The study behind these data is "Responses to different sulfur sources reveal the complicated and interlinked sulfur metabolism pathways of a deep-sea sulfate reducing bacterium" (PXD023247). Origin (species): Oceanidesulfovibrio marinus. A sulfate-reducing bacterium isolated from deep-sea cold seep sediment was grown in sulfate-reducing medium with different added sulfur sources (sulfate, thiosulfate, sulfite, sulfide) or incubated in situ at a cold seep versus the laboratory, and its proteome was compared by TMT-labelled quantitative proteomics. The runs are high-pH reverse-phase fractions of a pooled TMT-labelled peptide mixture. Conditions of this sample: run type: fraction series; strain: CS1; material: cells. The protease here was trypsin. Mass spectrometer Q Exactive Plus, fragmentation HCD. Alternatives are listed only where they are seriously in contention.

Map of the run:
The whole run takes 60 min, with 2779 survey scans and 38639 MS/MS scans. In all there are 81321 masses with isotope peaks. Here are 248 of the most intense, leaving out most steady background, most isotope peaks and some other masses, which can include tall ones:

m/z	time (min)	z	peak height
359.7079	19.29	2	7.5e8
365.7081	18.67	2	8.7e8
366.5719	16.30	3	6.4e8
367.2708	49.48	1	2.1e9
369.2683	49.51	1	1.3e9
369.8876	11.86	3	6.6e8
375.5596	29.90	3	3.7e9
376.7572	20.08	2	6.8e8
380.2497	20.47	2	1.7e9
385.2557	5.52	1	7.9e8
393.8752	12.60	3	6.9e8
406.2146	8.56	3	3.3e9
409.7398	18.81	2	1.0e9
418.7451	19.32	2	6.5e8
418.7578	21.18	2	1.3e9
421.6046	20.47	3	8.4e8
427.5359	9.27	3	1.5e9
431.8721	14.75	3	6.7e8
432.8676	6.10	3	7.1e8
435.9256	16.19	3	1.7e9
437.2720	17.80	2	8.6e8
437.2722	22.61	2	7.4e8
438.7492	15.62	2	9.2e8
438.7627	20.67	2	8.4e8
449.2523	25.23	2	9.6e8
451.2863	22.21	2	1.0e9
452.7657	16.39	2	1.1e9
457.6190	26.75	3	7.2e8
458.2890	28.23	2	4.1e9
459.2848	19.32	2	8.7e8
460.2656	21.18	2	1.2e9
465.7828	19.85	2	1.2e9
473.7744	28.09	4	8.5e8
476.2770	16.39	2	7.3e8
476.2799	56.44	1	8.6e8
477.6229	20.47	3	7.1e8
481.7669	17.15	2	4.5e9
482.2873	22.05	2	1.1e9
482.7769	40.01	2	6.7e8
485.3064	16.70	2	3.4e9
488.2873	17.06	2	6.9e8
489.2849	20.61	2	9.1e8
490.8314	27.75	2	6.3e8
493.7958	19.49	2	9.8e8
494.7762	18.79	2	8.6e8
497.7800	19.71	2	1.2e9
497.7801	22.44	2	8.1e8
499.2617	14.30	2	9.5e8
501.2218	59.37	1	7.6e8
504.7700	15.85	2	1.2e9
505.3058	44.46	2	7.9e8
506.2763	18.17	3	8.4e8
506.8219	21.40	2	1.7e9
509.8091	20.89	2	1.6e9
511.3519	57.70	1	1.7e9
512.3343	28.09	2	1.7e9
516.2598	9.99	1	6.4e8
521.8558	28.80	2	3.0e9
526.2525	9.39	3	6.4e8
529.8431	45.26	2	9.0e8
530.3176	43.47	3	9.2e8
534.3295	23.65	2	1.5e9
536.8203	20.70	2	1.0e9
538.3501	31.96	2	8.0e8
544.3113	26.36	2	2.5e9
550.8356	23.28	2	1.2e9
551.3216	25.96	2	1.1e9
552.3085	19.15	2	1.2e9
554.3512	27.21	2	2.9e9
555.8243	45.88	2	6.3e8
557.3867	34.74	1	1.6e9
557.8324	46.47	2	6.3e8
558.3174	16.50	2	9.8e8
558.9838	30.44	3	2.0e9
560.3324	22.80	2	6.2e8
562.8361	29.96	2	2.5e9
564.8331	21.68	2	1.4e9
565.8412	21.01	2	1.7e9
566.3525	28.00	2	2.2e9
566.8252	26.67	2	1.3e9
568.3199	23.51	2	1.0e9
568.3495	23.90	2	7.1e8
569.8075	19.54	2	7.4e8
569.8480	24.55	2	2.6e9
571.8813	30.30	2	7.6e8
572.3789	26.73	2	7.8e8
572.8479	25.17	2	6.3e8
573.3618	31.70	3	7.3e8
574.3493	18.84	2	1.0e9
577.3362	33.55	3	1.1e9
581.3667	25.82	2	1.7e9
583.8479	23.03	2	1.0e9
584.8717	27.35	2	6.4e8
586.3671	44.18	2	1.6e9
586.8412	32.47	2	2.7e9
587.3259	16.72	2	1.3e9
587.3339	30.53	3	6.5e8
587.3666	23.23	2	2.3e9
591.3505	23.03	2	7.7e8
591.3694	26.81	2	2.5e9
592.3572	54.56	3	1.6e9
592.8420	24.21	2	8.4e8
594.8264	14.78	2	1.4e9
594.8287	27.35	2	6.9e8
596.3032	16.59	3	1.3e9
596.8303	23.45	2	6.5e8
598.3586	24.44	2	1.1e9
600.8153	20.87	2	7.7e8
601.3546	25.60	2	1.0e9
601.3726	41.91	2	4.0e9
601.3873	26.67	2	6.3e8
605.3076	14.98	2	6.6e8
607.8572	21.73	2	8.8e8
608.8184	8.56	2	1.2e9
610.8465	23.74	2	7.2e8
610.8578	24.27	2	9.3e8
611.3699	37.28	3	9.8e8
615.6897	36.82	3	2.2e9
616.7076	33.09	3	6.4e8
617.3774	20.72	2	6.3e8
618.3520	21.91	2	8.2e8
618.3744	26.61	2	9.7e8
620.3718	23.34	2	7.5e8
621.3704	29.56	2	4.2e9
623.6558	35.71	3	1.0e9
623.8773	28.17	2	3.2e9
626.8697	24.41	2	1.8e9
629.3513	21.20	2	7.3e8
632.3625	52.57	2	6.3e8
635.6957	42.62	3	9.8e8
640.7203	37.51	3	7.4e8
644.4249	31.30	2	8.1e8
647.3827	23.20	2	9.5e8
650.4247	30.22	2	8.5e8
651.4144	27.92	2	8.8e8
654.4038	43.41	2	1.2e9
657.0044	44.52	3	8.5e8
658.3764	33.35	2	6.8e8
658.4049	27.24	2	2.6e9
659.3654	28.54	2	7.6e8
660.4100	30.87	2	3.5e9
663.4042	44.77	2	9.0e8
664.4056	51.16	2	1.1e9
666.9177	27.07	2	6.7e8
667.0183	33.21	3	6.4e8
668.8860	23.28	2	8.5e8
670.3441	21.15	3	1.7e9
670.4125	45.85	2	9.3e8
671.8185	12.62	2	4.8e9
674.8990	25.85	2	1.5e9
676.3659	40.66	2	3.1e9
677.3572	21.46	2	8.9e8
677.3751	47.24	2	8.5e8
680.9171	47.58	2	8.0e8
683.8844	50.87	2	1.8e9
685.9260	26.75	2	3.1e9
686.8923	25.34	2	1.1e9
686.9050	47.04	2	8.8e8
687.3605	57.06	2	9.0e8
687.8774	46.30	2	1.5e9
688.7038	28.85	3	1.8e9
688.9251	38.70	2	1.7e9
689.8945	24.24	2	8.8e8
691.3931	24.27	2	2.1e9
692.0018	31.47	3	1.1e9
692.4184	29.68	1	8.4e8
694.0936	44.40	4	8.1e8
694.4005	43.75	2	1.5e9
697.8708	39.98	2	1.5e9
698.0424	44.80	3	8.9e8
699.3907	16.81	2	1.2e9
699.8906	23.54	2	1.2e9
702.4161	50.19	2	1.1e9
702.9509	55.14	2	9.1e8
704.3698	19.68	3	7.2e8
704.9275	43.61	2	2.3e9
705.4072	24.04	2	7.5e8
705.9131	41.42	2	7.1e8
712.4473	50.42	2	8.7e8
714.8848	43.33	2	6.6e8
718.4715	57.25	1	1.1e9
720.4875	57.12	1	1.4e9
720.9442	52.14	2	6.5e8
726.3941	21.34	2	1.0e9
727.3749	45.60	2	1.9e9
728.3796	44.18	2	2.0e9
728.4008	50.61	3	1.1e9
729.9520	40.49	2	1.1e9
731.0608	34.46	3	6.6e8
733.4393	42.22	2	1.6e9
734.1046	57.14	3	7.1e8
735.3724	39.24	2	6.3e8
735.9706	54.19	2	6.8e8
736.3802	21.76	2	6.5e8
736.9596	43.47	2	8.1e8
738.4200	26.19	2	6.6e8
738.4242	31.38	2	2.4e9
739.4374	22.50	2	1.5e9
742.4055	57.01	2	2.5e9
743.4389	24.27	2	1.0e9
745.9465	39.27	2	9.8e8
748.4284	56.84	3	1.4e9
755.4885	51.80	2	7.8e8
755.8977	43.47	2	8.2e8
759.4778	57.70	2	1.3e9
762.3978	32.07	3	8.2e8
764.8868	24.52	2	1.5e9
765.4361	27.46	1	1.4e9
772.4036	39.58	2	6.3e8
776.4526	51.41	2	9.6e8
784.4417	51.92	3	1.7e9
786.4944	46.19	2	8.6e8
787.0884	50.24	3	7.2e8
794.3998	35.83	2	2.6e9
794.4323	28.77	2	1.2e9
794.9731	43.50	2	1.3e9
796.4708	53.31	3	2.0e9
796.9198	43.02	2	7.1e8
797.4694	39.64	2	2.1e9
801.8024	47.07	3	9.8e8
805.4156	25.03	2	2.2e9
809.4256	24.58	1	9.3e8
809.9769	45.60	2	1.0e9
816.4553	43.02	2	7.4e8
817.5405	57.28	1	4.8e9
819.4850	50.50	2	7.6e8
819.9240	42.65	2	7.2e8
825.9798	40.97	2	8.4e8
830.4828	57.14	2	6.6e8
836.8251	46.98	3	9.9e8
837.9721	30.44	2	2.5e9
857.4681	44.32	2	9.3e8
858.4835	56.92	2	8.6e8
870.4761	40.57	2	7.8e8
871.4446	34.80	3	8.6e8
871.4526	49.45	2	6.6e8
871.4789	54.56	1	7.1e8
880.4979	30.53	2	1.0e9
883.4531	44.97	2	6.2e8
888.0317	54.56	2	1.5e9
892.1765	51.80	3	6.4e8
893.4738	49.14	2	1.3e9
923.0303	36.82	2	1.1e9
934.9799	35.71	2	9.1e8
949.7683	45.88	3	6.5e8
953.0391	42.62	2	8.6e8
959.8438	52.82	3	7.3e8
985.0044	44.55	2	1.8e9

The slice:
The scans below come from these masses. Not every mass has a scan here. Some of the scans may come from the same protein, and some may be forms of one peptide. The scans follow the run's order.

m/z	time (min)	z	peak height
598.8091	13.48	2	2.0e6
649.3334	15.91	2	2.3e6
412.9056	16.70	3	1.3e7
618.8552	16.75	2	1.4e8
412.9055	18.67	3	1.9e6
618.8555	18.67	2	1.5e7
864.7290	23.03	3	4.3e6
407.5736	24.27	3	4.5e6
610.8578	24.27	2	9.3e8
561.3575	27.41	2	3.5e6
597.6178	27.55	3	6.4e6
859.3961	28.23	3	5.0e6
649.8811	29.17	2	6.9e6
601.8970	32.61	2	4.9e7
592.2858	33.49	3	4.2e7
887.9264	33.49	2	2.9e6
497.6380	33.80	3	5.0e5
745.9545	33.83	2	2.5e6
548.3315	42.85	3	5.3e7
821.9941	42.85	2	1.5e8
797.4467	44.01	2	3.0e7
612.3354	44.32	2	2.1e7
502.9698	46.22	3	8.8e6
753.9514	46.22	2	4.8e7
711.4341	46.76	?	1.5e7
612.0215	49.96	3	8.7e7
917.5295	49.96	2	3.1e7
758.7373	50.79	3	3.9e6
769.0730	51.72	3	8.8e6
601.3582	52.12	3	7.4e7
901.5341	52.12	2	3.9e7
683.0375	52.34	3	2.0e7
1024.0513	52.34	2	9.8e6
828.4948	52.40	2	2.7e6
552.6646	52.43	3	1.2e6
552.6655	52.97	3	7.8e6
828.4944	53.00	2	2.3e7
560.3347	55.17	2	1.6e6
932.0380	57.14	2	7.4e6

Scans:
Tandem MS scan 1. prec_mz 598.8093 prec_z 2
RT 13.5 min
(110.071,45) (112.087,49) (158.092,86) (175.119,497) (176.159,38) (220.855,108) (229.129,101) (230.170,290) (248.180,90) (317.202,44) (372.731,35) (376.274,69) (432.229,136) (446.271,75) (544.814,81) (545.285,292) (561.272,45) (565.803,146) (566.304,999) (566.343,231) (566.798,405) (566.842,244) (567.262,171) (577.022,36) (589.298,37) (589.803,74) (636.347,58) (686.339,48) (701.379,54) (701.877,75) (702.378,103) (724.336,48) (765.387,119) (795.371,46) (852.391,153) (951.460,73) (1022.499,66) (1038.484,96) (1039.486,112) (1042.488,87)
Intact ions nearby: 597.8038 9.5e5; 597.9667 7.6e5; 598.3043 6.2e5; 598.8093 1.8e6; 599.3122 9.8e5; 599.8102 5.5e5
Putative peptide: [TMT6plex]-SDEYAGVAR (confidence 99%)
Source protein: Methyltransferase domain-containing protein (E8L03_06030, A0ABX6ND31)
Identified fragments: 175.119 -> y1, 636.347 -> y6, 765.387 -> y7, 317.202 -> b1, 432.229 -> b2, 561.272 -> b3, 724.336 -> b4, 795.371 -> b5, 852.391 -> b6, 951.460 -> b7, 1022.499 -> b8, 158.092 -> y1-NH3, 229.129 -> y2-NH3, 589.803 -> precursor-H2O++, 112.087 -> R-NH3 immonium, 230.170 -> cleaved tag

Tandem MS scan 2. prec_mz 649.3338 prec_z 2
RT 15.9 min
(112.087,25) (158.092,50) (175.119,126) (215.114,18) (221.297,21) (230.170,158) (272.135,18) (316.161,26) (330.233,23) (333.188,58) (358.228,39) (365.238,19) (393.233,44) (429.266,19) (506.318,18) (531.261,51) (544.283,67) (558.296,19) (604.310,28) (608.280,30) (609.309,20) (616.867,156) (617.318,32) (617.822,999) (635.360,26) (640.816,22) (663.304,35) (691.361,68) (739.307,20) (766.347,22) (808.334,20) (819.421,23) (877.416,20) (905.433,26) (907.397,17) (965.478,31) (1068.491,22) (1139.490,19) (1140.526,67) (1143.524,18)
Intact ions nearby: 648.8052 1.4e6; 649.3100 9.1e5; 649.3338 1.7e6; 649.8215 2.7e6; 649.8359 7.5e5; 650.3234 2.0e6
Putative peptide: [TMT6plex]-YLEGSGETGR (confidence 99%)
Source protein: Universal stress protein (DQK91_12235, A0A6P1ZFF9)
Identified fragments: 175.119 -> y1, 333.188 -> y3, 663.304 -> y7, 905.433 -> y9, 393.233 -> b1, 506.318 -> b2, 635.360 -> b3, 965.478 -> b7, 158.092 -> y1-NH3, 215.114 -> y2-NH3, 316.161 -> y3-NH3, 365.238 -> a1, 640.816 -> precursor-NH3++, 112.087 -> R-NH3 immonium, 230.170 -> cleaved tag

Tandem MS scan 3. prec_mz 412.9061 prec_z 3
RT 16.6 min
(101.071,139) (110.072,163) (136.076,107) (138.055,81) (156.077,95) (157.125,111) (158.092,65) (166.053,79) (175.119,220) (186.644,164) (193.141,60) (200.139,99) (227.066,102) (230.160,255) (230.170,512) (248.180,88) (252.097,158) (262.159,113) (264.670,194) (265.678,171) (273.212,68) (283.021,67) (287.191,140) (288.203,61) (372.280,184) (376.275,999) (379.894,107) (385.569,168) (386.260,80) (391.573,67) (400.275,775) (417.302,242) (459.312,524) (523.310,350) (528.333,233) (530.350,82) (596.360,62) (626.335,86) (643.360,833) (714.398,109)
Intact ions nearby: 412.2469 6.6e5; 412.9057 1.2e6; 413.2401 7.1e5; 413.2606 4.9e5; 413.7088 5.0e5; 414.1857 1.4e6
Putative peptide: [TMT6plex]-GIQDAM[Oxidation]K[TMT6plex] (confidence 99%)
Source protein: Elongation factor G (fusA, A0A6P1ZH09)
Identified fragments: 376.275 -> y1, 523.310 -> y2, 262.159 -> y2++, 287.191 -> b1, 400.275 -> b2, 528.333 -> b3, 643.360 -> b4, 714.398 -> b5, 459.312 -> y2-CH4SO, 230.160 -> y2-CH4SO++, 530.350 -> y3-CH4SO, 626.335 -> b4-NH3, 372.280 -> a2, 391.573 -> precursor-CH4SO+++, 101.071 -> Q immonium, 230.170 -> cleaved tag

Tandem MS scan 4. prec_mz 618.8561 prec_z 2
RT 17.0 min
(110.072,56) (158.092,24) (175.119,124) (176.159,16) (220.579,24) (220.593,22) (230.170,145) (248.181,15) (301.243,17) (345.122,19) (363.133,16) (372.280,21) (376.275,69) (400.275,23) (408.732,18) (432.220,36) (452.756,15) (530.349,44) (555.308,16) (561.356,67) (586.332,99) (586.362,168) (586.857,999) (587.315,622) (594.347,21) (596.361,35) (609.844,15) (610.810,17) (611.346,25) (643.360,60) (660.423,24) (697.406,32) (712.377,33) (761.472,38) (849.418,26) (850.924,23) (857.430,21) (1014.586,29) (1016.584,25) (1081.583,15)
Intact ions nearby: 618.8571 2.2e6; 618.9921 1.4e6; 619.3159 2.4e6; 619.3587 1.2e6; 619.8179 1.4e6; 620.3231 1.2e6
The same neutral mass as scan 3, in a different charge state and at about the same time. The peaks in common include that scan's b2, b4 and y1.
Putative peptide: [TMT6plex]-GIQDAM[Oxidation]K[TMT6plex] (confidence 90%)
Source protein: Elongation factor G (fusA, A0A6P1ZH09)
Identified fragments: 376.275 -> y1, 594.347 -> y3, 400.275 -> b2, 643.360 -> b4, 530.349 -> y3-CH4SO, 372.280 -> a2, 586.857 -> precursor-CH4SO++, 609.844 -> precursor-H2O++, 230.170 -> cleaved tag

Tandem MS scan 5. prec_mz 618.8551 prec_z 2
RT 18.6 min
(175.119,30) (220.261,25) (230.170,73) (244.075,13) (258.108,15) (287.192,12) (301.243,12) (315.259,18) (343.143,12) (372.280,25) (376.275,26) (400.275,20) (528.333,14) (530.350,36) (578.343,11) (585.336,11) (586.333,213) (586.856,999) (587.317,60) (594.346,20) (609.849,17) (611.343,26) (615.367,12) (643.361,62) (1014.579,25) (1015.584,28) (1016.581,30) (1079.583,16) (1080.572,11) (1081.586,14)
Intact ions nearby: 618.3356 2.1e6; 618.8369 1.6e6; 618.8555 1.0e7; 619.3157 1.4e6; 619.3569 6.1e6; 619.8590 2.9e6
Same neutral mass as scan 3, at another charge, but 2 min later. The peaks in common include that scan's b1, b2, b3, b4 and y1.
Putative peptide: [TMT6plex]-GIQDAM[Oxidation]K[TMT6plex] (confidence 90%)
Source protein: Elongation factor G (fusA, A0A6P1ZH09)
Identified fragments: 376.275 -> y1, 594.346 -> y3, 287.192 -> b1, 400.275 -> b2, 528.333 -> b3, 643.361 -> b4, 530.350 -> y3-CH4SO, 372.280 -> a2, 615.367 -> a4, 586.856 -> precursor-CH4SO++, 609.849 -> precursor-H2O++, 230.170 -> cleaved tag

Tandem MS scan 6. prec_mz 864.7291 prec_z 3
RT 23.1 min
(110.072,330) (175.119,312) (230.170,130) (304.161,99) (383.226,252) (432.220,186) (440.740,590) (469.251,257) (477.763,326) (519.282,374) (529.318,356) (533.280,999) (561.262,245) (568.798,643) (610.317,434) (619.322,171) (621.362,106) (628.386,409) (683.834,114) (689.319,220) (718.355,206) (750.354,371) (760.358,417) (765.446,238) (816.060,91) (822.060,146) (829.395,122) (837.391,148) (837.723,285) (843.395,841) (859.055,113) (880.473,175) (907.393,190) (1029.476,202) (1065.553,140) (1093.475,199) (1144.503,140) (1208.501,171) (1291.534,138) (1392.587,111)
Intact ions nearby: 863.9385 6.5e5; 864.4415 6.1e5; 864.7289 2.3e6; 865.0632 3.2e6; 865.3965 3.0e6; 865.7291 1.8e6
Putative peptide: [TMT6plex]-IGEVHDGQATM[Oxidation]DWM[Oxidation]AQEQER (confidence 99%)
Source protein: Elongation factor G (fusA, A0A6P1ZH09)
Identified fragments: 175.119 -> y1, 304.161 -> y2, 432.220 -> y3, 561.262 -> y4, 689.319 -> y5, 760.358 -> y6, 907.393 -> y7, 1093.475 -> y8, 1208.501 -> y9, 529.318 -> b3, 628.386 -> b4, 765.446 -> b5, 383.226 -> b5++, 880.473 -> b6, 440.740 -> b6++, 469.251 -> b7++, 1065.553 -> b8, 533.280 -> b8++, 568.798 -> b9++, 619.322 -> b10++, 750.354 -> b12++, 843.395 -> b13++, 1029.476 -> y8-CH4SO, 1144.503 -> y9-CH4SO, 1291.534 -> y10-CH4SO, 1392.587 -> y11-CH4SO, 610.317 -> b10-H2O++, 683.834 -> b11-H2O++, 859.055 -> precursor-NH3+++, 110.072 -> H immonium, 230.170 -> cleaved tag

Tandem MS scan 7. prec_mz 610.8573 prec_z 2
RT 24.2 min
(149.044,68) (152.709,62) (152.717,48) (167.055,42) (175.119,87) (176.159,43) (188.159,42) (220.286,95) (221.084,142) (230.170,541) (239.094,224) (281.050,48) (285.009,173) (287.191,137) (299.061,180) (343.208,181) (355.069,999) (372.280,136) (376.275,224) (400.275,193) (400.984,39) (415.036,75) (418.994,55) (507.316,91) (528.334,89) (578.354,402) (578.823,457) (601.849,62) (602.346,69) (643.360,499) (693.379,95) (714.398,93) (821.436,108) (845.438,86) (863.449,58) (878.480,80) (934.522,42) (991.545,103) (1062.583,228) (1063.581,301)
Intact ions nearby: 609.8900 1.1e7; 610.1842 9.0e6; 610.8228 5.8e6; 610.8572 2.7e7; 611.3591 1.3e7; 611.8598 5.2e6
Against scan 5, the neutral mass is about 16.00 Da lighter. The peaks in common include scan 5's b1, b2, b3, b4 and y1. Shifted by that mass: that scan's y3 to 578.354.
Putative peptide: [TMT6plex]-GIQDAMK[TMT6plex] (confidence 99%)
Source protein: Elongation factor G (fusA, A0A6P1ZH09)
Identified fragments: 376.275 -> y1, 507.316 -> y2, 578.354 -> y3, 693.379 -> y4, 821.436 -> y5, 934.522 -> y6, 287.191 -> b1, 400.275 -> b2, 528.334 -> b3, 643.360 -> b4, 714.398 -> b5, 845.438 -> b6, 372.280 -> a2, 601.849 -> precursor-H2O++, 602.346 -> precursor-NH3++, 230.170 -> cleaved tag

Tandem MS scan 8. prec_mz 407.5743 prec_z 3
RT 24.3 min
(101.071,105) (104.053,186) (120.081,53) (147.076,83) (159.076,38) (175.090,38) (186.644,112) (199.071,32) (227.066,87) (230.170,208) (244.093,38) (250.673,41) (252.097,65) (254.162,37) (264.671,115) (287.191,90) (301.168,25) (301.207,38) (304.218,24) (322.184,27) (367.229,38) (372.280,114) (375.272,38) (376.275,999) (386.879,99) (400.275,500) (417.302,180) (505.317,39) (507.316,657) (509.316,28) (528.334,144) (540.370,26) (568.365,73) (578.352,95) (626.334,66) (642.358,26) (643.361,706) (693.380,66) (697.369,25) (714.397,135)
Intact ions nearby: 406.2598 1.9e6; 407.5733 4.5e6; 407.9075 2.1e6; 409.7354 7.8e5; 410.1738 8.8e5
Same neutral mass as scan 7, in a different charge state and at about the same time. Shared peaks include scan 7's b2, b3, b4, b5, y1, y2, y3 and y4.
Putative peptide: [TMT6plex]-GIQDAMK[TMT6plex] (confidence 99%)
Source protein: Elongation factor G (fusA, A0A6P1ZH09)
Identified fragments: 376.275 -> y1, 507.316 -> y2, 254.162 -> y2++, 578.352 -> y3, 693.380 -> y4, 287.191 -> b1, 400.275 -> b2, 528.334 -> b3, 643.361 -> b4, 714.397 -> b5, 626.334 -> b4-NH3, 697.369 -> b5-NH3, 372.280 -> a2, 244.093 -> internal QD, 101.071 -> Q immonium, 104.053 -> M immonium, 230.170 -> cleaved tag

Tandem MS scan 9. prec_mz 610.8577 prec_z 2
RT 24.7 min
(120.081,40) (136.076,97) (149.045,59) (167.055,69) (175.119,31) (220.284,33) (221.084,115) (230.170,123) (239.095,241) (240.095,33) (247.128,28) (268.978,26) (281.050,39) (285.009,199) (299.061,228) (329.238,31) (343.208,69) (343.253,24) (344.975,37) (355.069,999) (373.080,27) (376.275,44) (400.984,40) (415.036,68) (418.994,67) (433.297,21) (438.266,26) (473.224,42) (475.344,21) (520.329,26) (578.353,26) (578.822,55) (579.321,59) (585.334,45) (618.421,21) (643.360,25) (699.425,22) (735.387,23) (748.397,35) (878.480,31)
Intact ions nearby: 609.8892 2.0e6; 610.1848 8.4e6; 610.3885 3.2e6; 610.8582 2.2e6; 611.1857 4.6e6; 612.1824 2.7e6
The same neutral mass as scan 8, in a different charge state and at about the same time. Shared peaks include that scan's b4, y1 and y3.
Putative peptide: [TMT6plex]-GIQDAMK[TMT6plex] (confidence 85%)
Source protein: Elongation factor G (fusA, A0A6P1ZH09)
Identified fragments: 376.275 -> y1, 578.353 -> y3, 643.360 -> b4, 230.170 -> cleaved tag

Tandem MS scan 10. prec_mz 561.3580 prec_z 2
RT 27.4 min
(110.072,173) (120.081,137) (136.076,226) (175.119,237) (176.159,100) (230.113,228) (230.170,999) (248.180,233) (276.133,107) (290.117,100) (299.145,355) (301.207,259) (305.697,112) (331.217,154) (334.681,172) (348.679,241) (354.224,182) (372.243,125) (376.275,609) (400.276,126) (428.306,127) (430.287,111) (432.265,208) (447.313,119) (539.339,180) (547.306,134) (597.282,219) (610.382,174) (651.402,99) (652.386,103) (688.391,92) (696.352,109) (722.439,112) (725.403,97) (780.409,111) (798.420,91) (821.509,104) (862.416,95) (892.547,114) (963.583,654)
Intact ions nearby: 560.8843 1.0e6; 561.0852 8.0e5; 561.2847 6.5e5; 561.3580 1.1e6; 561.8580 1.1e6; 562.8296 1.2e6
Putative peptide: [TMT6plex]-AAVGFAK[TMT6plex] (confidence 98%)
Source protein: Universal stress protein (DQK91_12235, A0A6P1ZFF9)
Identified fragments: 376.275 -> y1, 447.313 -> y2, 651.402 -> y4, 821.509 -> y6, 301.207 -> b1, 372.243 -> b2, 430.287 -> y2-NH3, 120.081 -> F immonium, 230.170 -> cleaved tag

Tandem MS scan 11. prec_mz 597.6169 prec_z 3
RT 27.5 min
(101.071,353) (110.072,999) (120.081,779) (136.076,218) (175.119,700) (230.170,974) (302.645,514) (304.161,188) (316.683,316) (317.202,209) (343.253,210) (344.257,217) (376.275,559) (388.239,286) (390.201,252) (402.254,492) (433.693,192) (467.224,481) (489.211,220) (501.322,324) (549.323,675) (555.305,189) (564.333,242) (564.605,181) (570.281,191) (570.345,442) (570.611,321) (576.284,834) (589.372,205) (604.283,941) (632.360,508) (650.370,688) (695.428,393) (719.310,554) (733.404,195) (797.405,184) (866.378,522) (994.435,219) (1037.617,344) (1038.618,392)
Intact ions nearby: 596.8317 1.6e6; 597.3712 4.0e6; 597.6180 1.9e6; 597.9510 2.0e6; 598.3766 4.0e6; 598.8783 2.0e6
Putative peptide: [TMT6plex]-ATFTM[Oxidation]QFDHYER (confidence 99%)
Source protein: Elongation factor G (fusA, A0A6P1ZH09)
Identified fragments: 175.119 -> y1, 304.161 -> y2, 467.224 -> y3, 604.283 -> y4, 302.645 -> y4++, 719.310 -> y5, 866.378 -> y6, 433.693 -> y6++, 994.435 -> y7, 402.254 -> b2, 549.323 -> b3, 650.370 -> b4, 797.405 -> b5, 489.211 -> y7-NH3++, 632.360 -> b4-H2O, 733.404 -> b5-CH4SO, 576.284 -> precursor-CH4SO+++, 101.071 -> Q immonium, 110.072 -> H immonium, 120.081 -> F immonium, 136.076 -> Y immonium, 230.170 -> cleaved tag

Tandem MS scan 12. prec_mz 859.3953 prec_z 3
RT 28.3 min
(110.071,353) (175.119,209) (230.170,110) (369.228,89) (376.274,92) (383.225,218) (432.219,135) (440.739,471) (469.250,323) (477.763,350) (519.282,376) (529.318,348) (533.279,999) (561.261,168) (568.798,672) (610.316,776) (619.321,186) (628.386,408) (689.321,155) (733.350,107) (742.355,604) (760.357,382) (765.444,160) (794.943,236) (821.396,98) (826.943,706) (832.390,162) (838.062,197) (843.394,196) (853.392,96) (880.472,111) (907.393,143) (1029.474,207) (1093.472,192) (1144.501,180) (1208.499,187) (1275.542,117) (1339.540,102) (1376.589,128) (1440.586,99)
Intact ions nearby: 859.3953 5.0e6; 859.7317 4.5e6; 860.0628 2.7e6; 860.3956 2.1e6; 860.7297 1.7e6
Relative to scan 6, this peptide measures about 16.00 Da lighter. Shared peaks include scan 6's y1, y3, y4, y5, y6, y7, y8 and y9. Shifted by that mass, divided by the ion's charge: that scan's b12++ to 742.355.
Putative peptide: [TMT6plex]-IGEVHDGQATMDWM[Oxidation]AQEQER (confidence 99%)
Source protein: Elongation factor G (fusA, A0A6P1ZH09)
Identified fragments: 175.119 -> y1, 432.219 -> y3, 561.261 -> y4, 689.321 -> y5, 760.357 -> y6, 907.393 -> y7, 1093.472 -> y8, 1208.499 -> y9, 1339.540 -> y10, 1440.586 -> y11, 529.318 -> b3, 628.386 -> b4, 765.444 -> b5, 383.225 -> b5++, 880.472 -> b6, 440.739 -> b6++, 469.250 -> b7++, 533.279 -> b8++, 568.798 -> b9++, 619.321 -> b10++, 742.355 -> b12++, 843.394 -> y7-CH4SO, 1029.474 -> y8-CH4SO, 1144.501 -> y9-CH4SO, 1275.542 -> y10-CH4SO, 1376.589 -> y11-CH4SO, 610.316 -> b10-H2O++, 733.350 -> b12-H2O++, 838.062 -> precursor-CH4SO+++, 853.392 -> precursor-H2O+++, 110.071 -> H immonium, 230.170 -> cleaved tag

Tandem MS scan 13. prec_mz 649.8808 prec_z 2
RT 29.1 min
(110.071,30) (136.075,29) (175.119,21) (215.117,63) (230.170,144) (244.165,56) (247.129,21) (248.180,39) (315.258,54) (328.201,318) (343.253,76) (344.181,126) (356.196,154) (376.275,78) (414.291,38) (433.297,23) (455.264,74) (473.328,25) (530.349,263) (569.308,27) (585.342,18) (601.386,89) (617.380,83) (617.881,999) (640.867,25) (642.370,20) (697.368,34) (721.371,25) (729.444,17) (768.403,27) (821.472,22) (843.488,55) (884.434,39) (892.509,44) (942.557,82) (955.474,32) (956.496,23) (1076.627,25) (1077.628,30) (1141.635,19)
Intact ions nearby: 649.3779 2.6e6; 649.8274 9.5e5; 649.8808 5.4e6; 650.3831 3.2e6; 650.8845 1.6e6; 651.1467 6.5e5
Putative peptide: [TMT6plex]-IAGSM[Oxidation]AFK[TMT6plex] (confidence 35%)
Source protein: Elongation factor G (fusA, A0A6P1ZH09), if the peptide is right
Identified fragments: 376.275 -> y1, 956.496 -> y7, 343.253 -> b1, 414.291 -> b2, 821.472 -> y6-CH4SO, 892.509 -> y7-CH4SO, 315.258 -> a1, 617.881 -> precursor-CH4SO++, 640.867 -> precursor-H2O++, 230.170 -> cleaved tag

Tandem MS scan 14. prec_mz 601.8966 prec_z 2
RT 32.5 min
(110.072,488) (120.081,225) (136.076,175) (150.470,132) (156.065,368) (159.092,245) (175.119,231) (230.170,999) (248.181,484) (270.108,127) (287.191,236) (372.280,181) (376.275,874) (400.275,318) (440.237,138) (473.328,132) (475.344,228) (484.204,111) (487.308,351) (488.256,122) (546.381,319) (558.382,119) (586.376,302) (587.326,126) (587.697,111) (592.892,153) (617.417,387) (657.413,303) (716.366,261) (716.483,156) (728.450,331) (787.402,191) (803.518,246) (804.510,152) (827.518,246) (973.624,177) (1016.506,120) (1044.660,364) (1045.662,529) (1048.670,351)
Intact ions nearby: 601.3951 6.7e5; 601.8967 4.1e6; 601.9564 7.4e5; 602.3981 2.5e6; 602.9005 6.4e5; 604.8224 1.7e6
Putative peptide: [TMT6plex]-GLSVAAVK[TMT6plex] (confidence 99%)
Source protein: Molybdopterin-guanine dinucleotide biosynthesis protein MobB (DQK91_14545, A0A6P1ZEX9)
Identified fragments: 376.275 -> y1, 475.344 -> y2, 546.381 -> y3, 617.417 -> y4, 716.483 -> y5, 803.518 -> y6, 287.191 -> b1, 400.275 -> b2, 487.308 -> b3, 586.376 -> b4, 657.413 -> b5, 728.450 -> b6, 827.518 -> b7, 372.280 -> a2, 558.382 -> a4, 592.892 -> precursor-H2O++, 230.170 -> cleaved tag

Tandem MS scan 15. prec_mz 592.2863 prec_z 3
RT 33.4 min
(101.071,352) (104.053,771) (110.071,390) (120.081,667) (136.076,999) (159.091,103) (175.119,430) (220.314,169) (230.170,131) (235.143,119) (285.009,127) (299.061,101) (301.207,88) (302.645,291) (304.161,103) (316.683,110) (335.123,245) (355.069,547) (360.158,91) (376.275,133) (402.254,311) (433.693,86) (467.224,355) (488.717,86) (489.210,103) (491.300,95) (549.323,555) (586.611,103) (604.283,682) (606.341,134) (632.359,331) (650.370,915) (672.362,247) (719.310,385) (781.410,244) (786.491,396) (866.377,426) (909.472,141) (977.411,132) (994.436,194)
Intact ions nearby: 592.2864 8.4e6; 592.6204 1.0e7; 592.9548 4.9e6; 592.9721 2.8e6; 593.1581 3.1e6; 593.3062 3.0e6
Relative to scan 11, the neutral mass is about 15.99 Da lighter. Shared peaks include that scan's y2, y3, y4, y4++, y5, y6, y6++ and y7. Shifted by that mass: scan 11's b5 to 781.410.
Putative peptide: [TMT6plex]-ATFTMQFDHYER (confidence 99%)
Source protein: Elongation factor G (fusA, A0A6P1ZH09)
Identified fragments: 175.119 -> y1, 304.161 -> y2, 467.224 -> y3, 604.283 -> y4, 302.645 -> y4++, 719.310 -> y5, 360.158 -> y5++, 866.377 -> y6, 433.693 -> y6++, 994.436 -> y7, 301.207 -> b1, 402.254 -> b2, 549.323 -> b3, 650.370 -> b4, 781.410 -> b5, 909.472 -> b6, 977.411 -> y7-NH3, 488.717 -> y7-H2O++, 489.210 -> y7-NH3++, 632.359 -> b4-H2O, 586.611 -> precursor-NH3+++, 101.071 -> Q immonium, 104.053 -> M immonium, 110.071 -> H immonium, 120.081 -> F immonium, 136.076 -> Y immonium, 230.170 -> cleaved tag

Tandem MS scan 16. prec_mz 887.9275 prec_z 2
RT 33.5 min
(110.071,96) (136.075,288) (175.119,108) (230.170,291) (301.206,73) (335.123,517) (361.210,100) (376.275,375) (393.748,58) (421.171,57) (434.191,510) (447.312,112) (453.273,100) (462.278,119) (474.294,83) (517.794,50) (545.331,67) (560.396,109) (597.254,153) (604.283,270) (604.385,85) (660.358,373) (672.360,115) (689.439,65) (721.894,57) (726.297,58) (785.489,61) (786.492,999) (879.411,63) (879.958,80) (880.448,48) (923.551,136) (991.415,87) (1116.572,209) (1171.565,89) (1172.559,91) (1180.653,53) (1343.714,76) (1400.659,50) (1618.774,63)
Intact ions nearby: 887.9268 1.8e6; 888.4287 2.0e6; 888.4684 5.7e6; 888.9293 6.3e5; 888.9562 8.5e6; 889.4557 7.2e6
Same neutral mass as scan 15, at another charge and at about the same time. The peaks in common include scan 15's b1, y1 and y4.
Putative peptide: [TMT6plex]-ATFTMQFDHYER (confidence 90%)
Source protein: Elongation factor G (fusA, A0A6P1ZH09)
Identified fragments: 175.119 -> y1, 604.283 -> y4, 301.206 -> b1, 1171.565 -> b8, 879.411 -> precursor-NH3++, 110.071 -> H immonium, 136.075 -> Y immonium, 230.170 -> cleaved tag, 1172.559 -> b8 iso1

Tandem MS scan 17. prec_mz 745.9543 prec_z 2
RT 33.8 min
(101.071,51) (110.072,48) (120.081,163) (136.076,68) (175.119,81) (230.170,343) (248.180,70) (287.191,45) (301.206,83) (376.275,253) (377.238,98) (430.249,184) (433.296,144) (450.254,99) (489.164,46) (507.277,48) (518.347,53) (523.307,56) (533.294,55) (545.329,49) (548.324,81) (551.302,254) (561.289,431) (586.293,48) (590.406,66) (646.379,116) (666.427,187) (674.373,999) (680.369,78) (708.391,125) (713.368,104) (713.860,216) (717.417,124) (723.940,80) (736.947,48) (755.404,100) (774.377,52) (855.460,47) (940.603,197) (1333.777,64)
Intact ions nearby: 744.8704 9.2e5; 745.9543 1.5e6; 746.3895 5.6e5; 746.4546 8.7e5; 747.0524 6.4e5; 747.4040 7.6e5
Putative peptide: [TMT6plex]-GYTPGPVTIK[TMT6plex] (confidence 99%)
Source protein: Molybdopterin-guanine dinucleotide biosynthesis protein MobB (DQK91_14545, A0A6P1ZEX9)
Identified fragments: 376.275 -> y1, 590.406 -> y3, 940.603 -> y7, 287.191 -> b1, 450.254 -> b2, 551.302 -> b3, 533.294 -> b3-H2O, 523.307 -> a3, 736.947 -> precursor-H2O++, 136.076 -> Y immonium, 230.170 -> cleaved tag

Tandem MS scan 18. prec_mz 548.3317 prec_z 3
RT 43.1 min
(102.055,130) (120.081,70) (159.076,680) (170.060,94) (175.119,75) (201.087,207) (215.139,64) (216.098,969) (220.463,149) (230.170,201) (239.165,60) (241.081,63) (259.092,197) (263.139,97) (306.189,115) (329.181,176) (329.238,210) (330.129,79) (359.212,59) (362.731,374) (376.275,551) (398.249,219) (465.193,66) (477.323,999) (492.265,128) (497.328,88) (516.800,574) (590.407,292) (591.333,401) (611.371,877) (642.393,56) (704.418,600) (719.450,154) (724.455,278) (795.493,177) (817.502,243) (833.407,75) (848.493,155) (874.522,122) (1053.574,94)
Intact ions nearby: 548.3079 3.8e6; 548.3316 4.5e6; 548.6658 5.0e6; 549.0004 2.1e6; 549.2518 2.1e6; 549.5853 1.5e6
Putative peptide: [TMT6plex]-VPANLAEEITK[TMT6plex] (confidence 99%)
Source protein: Elongation factor G (fusA, A0A6P1ZH09)
Identified fragments: 376.275 -> y1, 477.323 -> y2, 239.165 -> y2++, 590.407 -> y3, 719.450 -> y4, 848.493 -> y5, 329.238 -> b1, 497.328 -> b3, 611.371 -> b4, 724.455 -> b5, 795.493 -> b6, 1053.574 -> b8, 330.129 -> internal AEE, 102.055 -> E immonium, 230.170 -> cleaved tag

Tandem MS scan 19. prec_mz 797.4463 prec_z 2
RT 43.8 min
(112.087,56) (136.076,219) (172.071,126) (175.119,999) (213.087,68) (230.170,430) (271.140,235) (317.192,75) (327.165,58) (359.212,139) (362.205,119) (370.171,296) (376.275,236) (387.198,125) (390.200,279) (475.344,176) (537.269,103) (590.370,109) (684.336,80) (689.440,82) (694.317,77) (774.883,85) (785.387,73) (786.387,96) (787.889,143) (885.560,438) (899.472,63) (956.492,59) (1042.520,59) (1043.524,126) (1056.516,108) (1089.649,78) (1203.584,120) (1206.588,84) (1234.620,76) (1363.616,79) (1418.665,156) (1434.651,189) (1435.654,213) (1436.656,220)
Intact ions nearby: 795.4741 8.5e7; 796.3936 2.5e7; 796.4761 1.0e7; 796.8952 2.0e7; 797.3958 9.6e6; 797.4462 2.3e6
Putative peptide: NGVYAGFPVVDVK[TMT6plex] (confidence 99%)
Source protein: Elongation factor G (fusA, A0A6P1ZH09)
Identified fragments: 376.275 -> y1, 475.344 -> y2, 590.370 -> y3, 689.440 -> y4, 885.560 -> y6, 1089.649 -> y8, 172.071 -> b2, 271.140 -> b3, 136.076 -> Y immonium, 230.170 -> cleaved tag

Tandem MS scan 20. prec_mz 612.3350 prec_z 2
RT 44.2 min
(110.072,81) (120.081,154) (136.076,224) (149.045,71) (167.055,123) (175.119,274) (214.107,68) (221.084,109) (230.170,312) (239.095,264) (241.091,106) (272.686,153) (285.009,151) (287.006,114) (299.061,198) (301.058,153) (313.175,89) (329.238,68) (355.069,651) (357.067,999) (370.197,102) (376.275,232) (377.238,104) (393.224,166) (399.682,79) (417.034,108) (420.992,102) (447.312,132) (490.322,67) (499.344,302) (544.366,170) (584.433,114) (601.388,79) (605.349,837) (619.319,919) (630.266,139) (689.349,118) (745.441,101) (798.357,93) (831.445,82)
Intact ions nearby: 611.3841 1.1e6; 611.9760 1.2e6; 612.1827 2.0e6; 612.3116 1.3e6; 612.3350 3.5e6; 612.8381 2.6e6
Putative peptide: [TMT6plex]-FLDPEAFR (confidence 95%)
Source protein: Response regulator (DQK91_12105, A0A6P1ZGJ9)
Identified fragments: 175.119 -> y1, 393.224 -> y3, 619.319 -> y5, 377.238 -> b1, 490.322 -> b2, 605.349 -> b3, 831.445 -> b5, 120.081 -> F immonium, 230.170 -> cleaved tag

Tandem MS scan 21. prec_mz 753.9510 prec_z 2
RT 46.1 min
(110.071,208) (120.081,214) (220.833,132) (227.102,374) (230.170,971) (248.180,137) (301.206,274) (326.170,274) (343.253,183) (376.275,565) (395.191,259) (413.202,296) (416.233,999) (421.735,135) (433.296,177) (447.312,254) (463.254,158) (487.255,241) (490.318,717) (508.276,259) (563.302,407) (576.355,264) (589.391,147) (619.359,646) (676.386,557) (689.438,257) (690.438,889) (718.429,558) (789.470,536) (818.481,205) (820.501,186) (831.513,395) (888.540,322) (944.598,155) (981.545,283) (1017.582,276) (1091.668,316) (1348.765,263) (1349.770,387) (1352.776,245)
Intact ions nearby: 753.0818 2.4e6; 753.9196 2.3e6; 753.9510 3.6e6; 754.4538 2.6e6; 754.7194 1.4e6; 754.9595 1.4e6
Putative peptide: [TMT6plex]-ADFLLVEGGK[TMT6plex] (confidence 99%)
Source protein: Molybdopterin-guanine dinucleotide biosynthesis protein MobB (DQK91_14545, A0A6P1ZEX9)
Identified fragments: 376.275 -> y1, 433.296 -> y2, 490.318 -> y3, 619.359 -> y4, 718.429 -> y5, 831.513 -> y6, 944.598 -> y7, 1091.668 -> y8, 301.206 -> b1, 416.233 -> b2, 563.302 -> b3, 676.386 -> b4, 789.470 -> b5, 888.540 -> b6, 1017.582 -> b7, 120.081 -> F immonium, 230.170 -> cleaved tag

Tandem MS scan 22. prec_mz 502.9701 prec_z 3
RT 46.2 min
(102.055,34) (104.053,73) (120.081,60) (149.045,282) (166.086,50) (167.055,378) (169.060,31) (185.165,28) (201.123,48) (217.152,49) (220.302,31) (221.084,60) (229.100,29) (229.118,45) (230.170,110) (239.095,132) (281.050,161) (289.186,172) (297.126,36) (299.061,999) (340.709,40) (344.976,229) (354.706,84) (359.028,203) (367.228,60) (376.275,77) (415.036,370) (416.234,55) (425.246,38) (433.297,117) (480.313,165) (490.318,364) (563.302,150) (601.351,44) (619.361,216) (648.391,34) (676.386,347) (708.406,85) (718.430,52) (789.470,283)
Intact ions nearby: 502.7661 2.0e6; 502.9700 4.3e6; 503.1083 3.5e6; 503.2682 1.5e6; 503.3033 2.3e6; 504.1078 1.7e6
The same neutral mass as scan 21, at another charge and at about the same time. The peaks in common include scan 21's b3, b4, b5, y1, y2, y3, y4 and y5.
Putative peptide: [TMT6plex]-ADFLLVEGGK[TMT6plex] (confidence 99%)
Source protein: Molybdopterin-guanine dinucleotide biosynthesis protein MobB (DQK91_14545, A0A6P1ZEX9)
Identified fragments: 376.275 -> y1, 433.297 -> y2, 217.152 -> y2++, 490.318 -> y3, 619.361 -> y4, 718.430 -> y5, 416.234 -> b2, 563.302 -> b3, 676.386 -> b4, 789.470 -> b5, 601.351 -> y4-H2O, 648.391 -> a4, 102.055 -> E immonium, 120.081 -> F immonium, 230.170 -> cleaved tag

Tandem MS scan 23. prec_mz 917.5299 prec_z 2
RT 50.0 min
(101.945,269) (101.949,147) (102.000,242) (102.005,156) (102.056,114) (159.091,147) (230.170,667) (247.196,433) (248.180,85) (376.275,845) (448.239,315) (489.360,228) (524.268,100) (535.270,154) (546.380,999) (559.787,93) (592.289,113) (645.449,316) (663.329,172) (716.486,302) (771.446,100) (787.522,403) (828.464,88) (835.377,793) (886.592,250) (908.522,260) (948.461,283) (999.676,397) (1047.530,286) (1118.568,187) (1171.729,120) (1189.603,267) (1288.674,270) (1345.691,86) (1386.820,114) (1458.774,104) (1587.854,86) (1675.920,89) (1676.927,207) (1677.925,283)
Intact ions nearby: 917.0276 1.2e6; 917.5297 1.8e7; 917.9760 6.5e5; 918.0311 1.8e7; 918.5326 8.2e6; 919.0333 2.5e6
Putative peptide: [TMT6plex]-W[Dioxidation]SGAGDIVAAVGLK[TMT6plex] (confidence 90%)
Source protein: Elongation factor G (fusA, A0A6P1ZH09)
Identified fragments: 376.275 -> y1, 489.360 -> y2, 546.380 -> y3, 645.449 -> y4, 716.486 -> y5, 787.522 -> y6, 886.592 -> y7, 999.676 -> y8, 1171.729 -> y10, 1386.820 -> y13, 448.239 -> b1, 535.270 -> b2, 592.289 -> b3, 663.329 -> b4, 835.377 -> b6, 948.461 -> b7, 1047.530 -> b8, 1118.568 -> b9, 1189.603 -> b10, 1288.674 -> b11, 1345.691 -> b12, 1458.774 -> b13, 908.522 -> precursor-H2O++, 159.091 -> W immonium, 230.170 -> cleaved tag

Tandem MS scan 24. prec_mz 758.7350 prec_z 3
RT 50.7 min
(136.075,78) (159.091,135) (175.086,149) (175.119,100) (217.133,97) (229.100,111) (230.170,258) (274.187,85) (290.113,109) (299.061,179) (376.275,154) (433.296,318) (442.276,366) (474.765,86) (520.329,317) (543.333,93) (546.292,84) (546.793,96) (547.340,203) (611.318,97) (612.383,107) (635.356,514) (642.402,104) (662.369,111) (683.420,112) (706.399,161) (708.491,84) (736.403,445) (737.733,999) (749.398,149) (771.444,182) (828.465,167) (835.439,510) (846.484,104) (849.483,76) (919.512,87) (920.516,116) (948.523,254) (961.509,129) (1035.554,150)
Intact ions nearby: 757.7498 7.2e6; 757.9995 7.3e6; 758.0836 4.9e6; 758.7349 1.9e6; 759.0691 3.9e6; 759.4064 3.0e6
Putative peptide: [TMT6plex]-FLSEELFDITFANQGRR selected as M+2 (confidence 30%); or [TMT6plex]-FLSEELFDITFAN[Deamidated]QGRR selected as M+1 (confidence 20%); or [TMT6plex]-FLSEELFDITFANQ[Deamidated]GRR selected as M+1 (confidence 20%)
Either deamidation, or the instrument picked a heavier isotope.
Source protein: Response regulator (DQK91_12105, A0A6P1ZGJ9), if the peptide is right
Identified fragments (top candidate): 175.119 -> y1, 706.399 -> b4, 835.439 -> b5, 948.523 -> b6, 230.170 -> cleaved tag

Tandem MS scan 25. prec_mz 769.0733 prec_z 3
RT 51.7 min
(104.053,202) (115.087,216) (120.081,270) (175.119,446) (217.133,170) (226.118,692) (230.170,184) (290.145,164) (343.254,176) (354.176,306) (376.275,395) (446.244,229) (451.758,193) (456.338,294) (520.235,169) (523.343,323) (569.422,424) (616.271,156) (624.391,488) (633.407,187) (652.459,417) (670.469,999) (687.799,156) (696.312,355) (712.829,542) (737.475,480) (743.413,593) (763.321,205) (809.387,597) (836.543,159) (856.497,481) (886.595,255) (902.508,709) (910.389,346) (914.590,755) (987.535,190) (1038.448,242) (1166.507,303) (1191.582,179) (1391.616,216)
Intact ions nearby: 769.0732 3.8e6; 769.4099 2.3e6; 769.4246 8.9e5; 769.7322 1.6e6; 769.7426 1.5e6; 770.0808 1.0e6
Putative peptide: unknown

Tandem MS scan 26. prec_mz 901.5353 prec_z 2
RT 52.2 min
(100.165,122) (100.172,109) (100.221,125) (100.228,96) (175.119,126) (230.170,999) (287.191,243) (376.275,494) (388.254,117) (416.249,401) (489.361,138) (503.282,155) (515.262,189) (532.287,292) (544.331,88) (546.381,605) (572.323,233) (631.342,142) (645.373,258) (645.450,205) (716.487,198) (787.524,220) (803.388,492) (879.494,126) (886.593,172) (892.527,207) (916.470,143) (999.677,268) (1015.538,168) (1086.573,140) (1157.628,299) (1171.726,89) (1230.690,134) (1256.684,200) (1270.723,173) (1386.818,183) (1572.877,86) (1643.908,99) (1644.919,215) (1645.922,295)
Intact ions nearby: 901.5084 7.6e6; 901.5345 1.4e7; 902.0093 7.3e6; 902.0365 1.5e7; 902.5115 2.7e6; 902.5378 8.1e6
Against scan 23, this peptide measures about 31.99 Da lighter. Recurring here: scan 23's y3, y4, y5, y6, y7, y8, y10 and y13. Shifted by that mass: scan 23's b1 to 416.249, b2 to 503.282, b4 to 631.342, b6 to 803.388, b7 to 916.470.
Putative peptide: [TMT6plex]-WSGAGDIVAAVGLK[TMT6plex] (confidence 99%)
Source protein: Elongation factor G (fusA, A0A6P1ZH09)
Identified fragments: 376.275 -> y1, 489.361 -> y2, 546.381 -> y3, 645.450 -> y4, 716.487 -> y5, 787.524 -> y6, 886.593 -> y7, 999.677 -> y8, 1171.726 -> y10, 1386.818 -> y13, 416.249 -> b1, 503.282 -> b2, 631.342 -> b4, 803.388 -> b6, 916.470 -> b7, 1015.538 -> b8, 1086.573 -> b9, 1256.684 -> b11, 388.254 -> a1, 892.527 -> precursor-H2O++, 230.170 -> cleaved tag
Apparently also in the isolation window: [TMT6plex]-GPSTPFVLELPPYR/2 at m/z 901.51, with 175.119 -> y1, 532.287 -> y4, 572.323 -> b4, 645.373 -> y5, 1230.690 -> y10, 1270.723 -> b10

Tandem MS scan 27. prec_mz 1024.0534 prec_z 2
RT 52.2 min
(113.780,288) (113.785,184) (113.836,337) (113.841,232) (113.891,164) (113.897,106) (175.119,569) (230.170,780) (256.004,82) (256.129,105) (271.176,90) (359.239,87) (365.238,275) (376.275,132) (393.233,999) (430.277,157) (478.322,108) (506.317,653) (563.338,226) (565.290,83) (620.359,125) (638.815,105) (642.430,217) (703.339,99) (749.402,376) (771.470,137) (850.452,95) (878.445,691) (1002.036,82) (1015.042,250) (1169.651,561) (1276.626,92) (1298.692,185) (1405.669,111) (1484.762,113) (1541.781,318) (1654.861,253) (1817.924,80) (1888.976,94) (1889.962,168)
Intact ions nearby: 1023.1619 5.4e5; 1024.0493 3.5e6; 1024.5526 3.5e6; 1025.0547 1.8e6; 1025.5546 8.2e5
Putative peptide: [TMT6plex]-YLGGEEPTAEELVAALR (confidence 99%)
Source protein: Elongation factor G (fusA, A0A6P1ZH09)
Identified fragments: 175.119 -> y1, 359.239 -> y3, 430.277 -> y4, 642.430 -> y6, 771.470 -> y7, 1169.651 -> y11, 1298.692 -> y12, 1484.762 -> y14, 1541.781 -> y15, 1654.861 -> y16, 393.233 -> b1, 506.317 -> b2, 563.338 -> b3, 620.359 -> b4, 749.402 -> b5, 878.445 -> b6, 1276.626 -> b10, 1405.669 -> b11, 271.176 -> y2-NH3, 365.238 -> a1, 478.322 -> a2, 850.452 -> a6, 1015.042 -> precursor-H2O++, 230.170 -> cleaved tag

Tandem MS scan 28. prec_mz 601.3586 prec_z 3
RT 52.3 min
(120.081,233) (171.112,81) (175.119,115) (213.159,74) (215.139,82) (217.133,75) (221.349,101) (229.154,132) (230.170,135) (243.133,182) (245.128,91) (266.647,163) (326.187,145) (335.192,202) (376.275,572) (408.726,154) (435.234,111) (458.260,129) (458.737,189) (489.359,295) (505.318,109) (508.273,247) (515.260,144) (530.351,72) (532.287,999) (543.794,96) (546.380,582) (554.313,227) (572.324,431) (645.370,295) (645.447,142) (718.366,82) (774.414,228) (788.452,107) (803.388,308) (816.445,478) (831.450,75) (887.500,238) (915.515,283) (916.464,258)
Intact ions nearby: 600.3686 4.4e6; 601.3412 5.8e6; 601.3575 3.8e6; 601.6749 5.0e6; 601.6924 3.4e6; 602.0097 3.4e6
Same neutral mass as scan 26, in a different charge state and at about the same time. The peaks in common include that scan's b6, b7, y1, y2, y3 and y4.
Putative peptide: [TMT6plex]-WSGAGDIVAAVGLK[TMT6plex] (confidence 90%)
Source protein: Elongation factor G (fusA, A0A6P1ZH09)
Identified fragments: 376.275 -> y1, 489.359 -> y2, 546.380 -> y3, 645.447 -> y4, 803.388 -> b6, 916.464 -> b7, 230.170 -> cleaved tag
Apparently also in the isolation window: [TMT6plex]-GPSTPFVLELPPYR/3 at m/z 601.34, with 175.119 -> y1, 435.234 -> y3, 532.287 -> y4, 572.324 -> b4, 645.370 -> y5, 774.414 -> y6, 816.445 -> b6, 887.500 -> y7, 915.515 -> b7

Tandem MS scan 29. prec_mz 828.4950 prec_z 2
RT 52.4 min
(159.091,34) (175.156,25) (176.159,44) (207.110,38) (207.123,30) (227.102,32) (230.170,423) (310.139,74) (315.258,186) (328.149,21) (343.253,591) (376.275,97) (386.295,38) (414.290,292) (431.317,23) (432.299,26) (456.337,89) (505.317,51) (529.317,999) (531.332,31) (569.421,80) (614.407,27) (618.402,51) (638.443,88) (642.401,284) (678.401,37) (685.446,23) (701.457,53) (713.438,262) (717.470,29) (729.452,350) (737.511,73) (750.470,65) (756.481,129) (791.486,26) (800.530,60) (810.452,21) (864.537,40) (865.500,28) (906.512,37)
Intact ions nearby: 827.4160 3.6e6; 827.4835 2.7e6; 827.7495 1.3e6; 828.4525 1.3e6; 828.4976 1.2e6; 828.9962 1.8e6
Putative peptide: [TMT6plex]-TSIFIDGGFLK[TMT6plex] (confidence 90%)
Source protein: NYN domain-containing protein (DQK91_09150, A0A6P1ZKG8)
Identified fragments: 376.275 -> y1, 750.470 -> y5, 865.500 -> y6, 531.332 -> b3, 678.401 -> b4, 791.486 -> b5, 906.512 -> b6, 230.170 -> cleaved tag

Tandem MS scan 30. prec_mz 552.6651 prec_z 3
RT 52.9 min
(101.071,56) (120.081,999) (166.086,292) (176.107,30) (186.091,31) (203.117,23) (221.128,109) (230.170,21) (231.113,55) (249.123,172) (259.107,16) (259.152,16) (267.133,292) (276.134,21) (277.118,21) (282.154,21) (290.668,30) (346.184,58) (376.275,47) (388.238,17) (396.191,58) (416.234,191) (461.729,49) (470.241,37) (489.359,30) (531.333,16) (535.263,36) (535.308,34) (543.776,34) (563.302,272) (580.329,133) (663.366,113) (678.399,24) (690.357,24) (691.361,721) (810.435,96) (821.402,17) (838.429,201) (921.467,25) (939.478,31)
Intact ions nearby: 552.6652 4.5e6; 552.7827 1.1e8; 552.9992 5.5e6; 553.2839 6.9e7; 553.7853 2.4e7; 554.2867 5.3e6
The same neutral mass as scan 29, at another charge. Recurring here: scan 29's b3, b4 and y1.
Putative peptide: [TMT6plex]-TSIFIDGGFLK[TMT6plex] (confidence 90%)
Source protein: NYN domain-containing protein (DQK91_09150, A0A6P1ZKG8)
Identified fragments: 376.275 -> y1, 489.359 -> y2, 531.333 -> b3, 678.399 -> b4, 120.081 -> F immonium, 230.170 -> cleaved tag

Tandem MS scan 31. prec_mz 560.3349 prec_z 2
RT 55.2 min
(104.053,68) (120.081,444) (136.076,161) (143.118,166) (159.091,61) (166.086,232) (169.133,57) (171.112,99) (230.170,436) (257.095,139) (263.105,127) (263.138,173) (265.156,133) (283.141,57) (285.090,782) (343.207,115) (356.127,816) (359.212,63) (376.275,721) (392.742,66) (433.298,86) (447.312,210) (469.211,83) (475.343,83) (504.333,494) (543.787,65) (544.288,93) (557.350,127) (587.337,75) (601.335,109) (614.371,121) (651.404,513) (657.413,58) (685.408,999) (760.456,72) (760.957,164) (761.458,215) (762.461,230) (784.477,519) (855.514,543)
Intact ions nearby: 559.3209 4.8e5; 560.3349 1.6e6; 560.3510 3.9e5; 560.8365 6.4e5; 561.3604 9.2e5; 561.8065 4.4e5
Putative peptide: [TMT6plex]-VLDGAVAVF (confidence 99%)
Source protein: Elongation factor G (fusA, A0A6P1ZH09)
Identified fragments: 166.086 -> y1, 265.156 -> y2, 557.350 -> b3, 614.371 -> b4, 685.408 -> b5, 784.477 -> b6, 855.514 -> b7, 657.413 -> a5, 120.081 -> F immonium, 230.170 -> cleaved tag

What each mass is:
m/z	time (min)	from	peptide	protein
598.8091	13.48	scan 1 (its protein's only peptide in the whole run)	[TMT6plex]-SDEYAGVAR	Methyltransferase domain-containing protein (A0ABX6ND31) (rests on one peptide)
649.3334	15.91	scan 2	[TMT6plex]-YLEGSGETGR	Universal stress protein (A0A6P1ZFF9)
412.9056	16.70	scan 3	[TMT6plex]-GIQDAM[Oxidation]K[TMT6plex]	fusA
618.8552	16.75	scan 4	[TMT6plex]-GIQDAM[Oxidation]K[TMT6plex]	fusA
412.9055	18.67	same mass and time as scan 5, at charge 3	[TMT6plex]-GIQDAM[Oxidation]K[TMT6plex]	fusA
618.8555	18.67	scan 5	[TMT6plex]-GIQDAM[Oxidation]K[TMT6plex]	fusA
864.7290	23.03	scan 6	[TMT6plex]-IGEVHDGQATM[Oxidation]DWM[Oxidation]AQEQER	fusA
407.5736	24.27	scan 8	[TMT6plex]-GIQDAMK[TMT6plex]	fusA
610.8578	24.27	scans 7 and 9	[TMT6plex]-GIQDAMK[TMT6plex]	fusA
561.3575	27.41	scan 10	[TMT6plex]-AAVGFAK[TMT6plex]	Universal stress protein (A0A6P1ZFF9)
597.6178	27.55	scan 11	[TMT6plex]-ATFTM[Oxidation]QFDHYER	fusA
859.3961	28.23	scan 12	[TMT6plex]-IGEVHDGQATMDWM[Oxidation]AQEQER	fusA
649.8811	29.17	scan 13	[TMT6plex]-IAGSM[Oxidation]AFK[TMT6plex] (only a guess)	fusA, if the peptide is right
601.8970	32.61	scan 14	[TMT6plex]-GLSVAAVK[TMT6plex]	Molybdopterin-guanine dinucleotide biosynthesis protein MobB (A0A6P1ZEX9)
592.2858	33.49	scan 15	[TMT6plex]-ATFTMQFDHYER	fusA
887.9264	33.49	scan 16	[TMT6plex]-ATFTMQFDHYER	fusA
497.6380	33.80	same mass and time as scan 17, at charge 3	[TMT6plex]-GYTPGPVTIK[TMT6plex]	Molybdopterin-guanine dinucleotide biosynthesis protein MobB (A0A6P1ZEX9)
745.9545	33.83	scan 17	[TMT6plex]-GYTPGPVTIK[TMT6plex]	Molybdopterin-guanine dinucleotide biosynthesis protein MobB (A0A6P1ZEX9)
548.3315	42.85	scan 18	[TMT6plex]-VPANLAEEITK[TMT6plex]	fusA
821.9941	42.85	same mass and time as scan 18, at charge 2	[TMT6plex]-VPANLAEEITK[TMT6plex]	fusA
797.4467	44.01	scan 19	NGVYAGFPVVDVK[TMT6plex]	fusA
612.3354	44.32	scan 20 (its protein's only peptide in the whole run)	[TMT6plex]-FLDPEAFR	Response regulator (A0A6P1ZGJ9) (rests on one peptide)
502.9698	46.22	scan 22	[TMT6plex]-ADFLLVEGGK[TMT6plex]	Molybdopterin-guanine dinucleotide biosynthesis protein MobB (A0A6P1ZEX9)
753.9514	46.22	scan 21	[TMT6plex]-ADFLLVEGGK[TMT6plex]	Molybdopterin-guanine dinucleotide biosynthesis protein MobB (A0A6P1ZEX9)
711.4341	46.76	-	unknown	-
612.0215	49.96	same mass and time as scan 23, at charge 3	[TMT6plex]-W[Dioxidation]SGAGDIVAAVGLK[TMT6plex]	fusA
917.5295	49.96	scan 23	[TMT6plex]-W[Dioxidation]SGAGDIVAAVGLK[TMT6plex]	fusA
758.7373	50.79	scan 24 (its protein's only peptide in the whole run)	[TMT6plex]-FLSEELFDITFANQGRR selected as M+2 (only a guess)	Response regulator (A0A6P1ZGJ9), if the peptide is right (rests on one peptide)
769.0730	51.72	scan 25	unknown	-
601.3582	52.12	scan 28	[TMT6plex]-WSGAGDIVAAVGLK[TMT6plex]	fusA
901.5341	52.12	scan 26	[TMT6plex]-WSGAGDIVAAVGLK[TMT6plex]	fusA
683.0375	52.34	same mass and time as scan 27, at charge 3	[TMT6plex]-YLGGEEPTAEELVAALR	fusA
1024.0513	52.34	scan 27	[TMT6plex]-YLGGEEPTAEELVAALR	fusA
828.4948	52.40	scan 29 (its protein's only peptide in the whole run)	[TMT6plex]-TSIFIDGGFLK[TMT6plex]	NYN domain-containing protein (A0A6P1ZKG8) (rests on one peptide)
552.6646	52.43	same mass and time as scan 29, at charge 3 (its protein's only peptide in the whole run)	[TMT6plex]-TSIFIDGGFLK[TMT6plex]	NYN domain-containing protein (A0A6P1ZKG8) (rests on one peptide)
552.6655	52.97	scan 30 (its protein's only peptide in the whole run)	[TMT6plex]-TSIFIDGGFLK[TMT6plex]	NYN domain-containing protein (A0A6P1ZKG8) (rests on one peptide)
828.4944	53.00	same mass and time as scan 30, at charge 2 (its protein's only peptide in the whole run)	[TMT6plex]-TSIFIDGGFLK[TMT6plex]	NYN domain-containing protein (A0A6P1ZKG8) (rests on one peptide)
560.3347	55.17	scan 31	[TMT6plex]-VLDGAVAVF	fusA
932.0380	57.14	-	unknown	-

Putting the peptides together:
- Scans 2 and 10: 2 peptides of Universal stress protein (DQK91_12235, A0A6P1ZFF9). These scans cover residues 21-27 and 50-59 of its 316 residues.
- Scans 3, 4, 5, 6, 7, 8, 9, 11, 12, 15, 16, 18, 19, 23, 26, 27, 28 and 31: 8 peptides of Elongation factor G (fusA, A0A6P1ZH09). These scans cover residues 40-59, 98-106, 230-246, 369-382, 545-564 and 667-689 of its 693 residues. Scan 13 may belong here too.
- Scans 14, 17, 21 and 22: 3 peptides of Molybdopterin-guanine dinucleotide biosynthesis protein MobB (DQK91_14545, A0A6P1ZEX9). These scans cover residues 29-36, 86-95 and 221-230 of its 232 residues.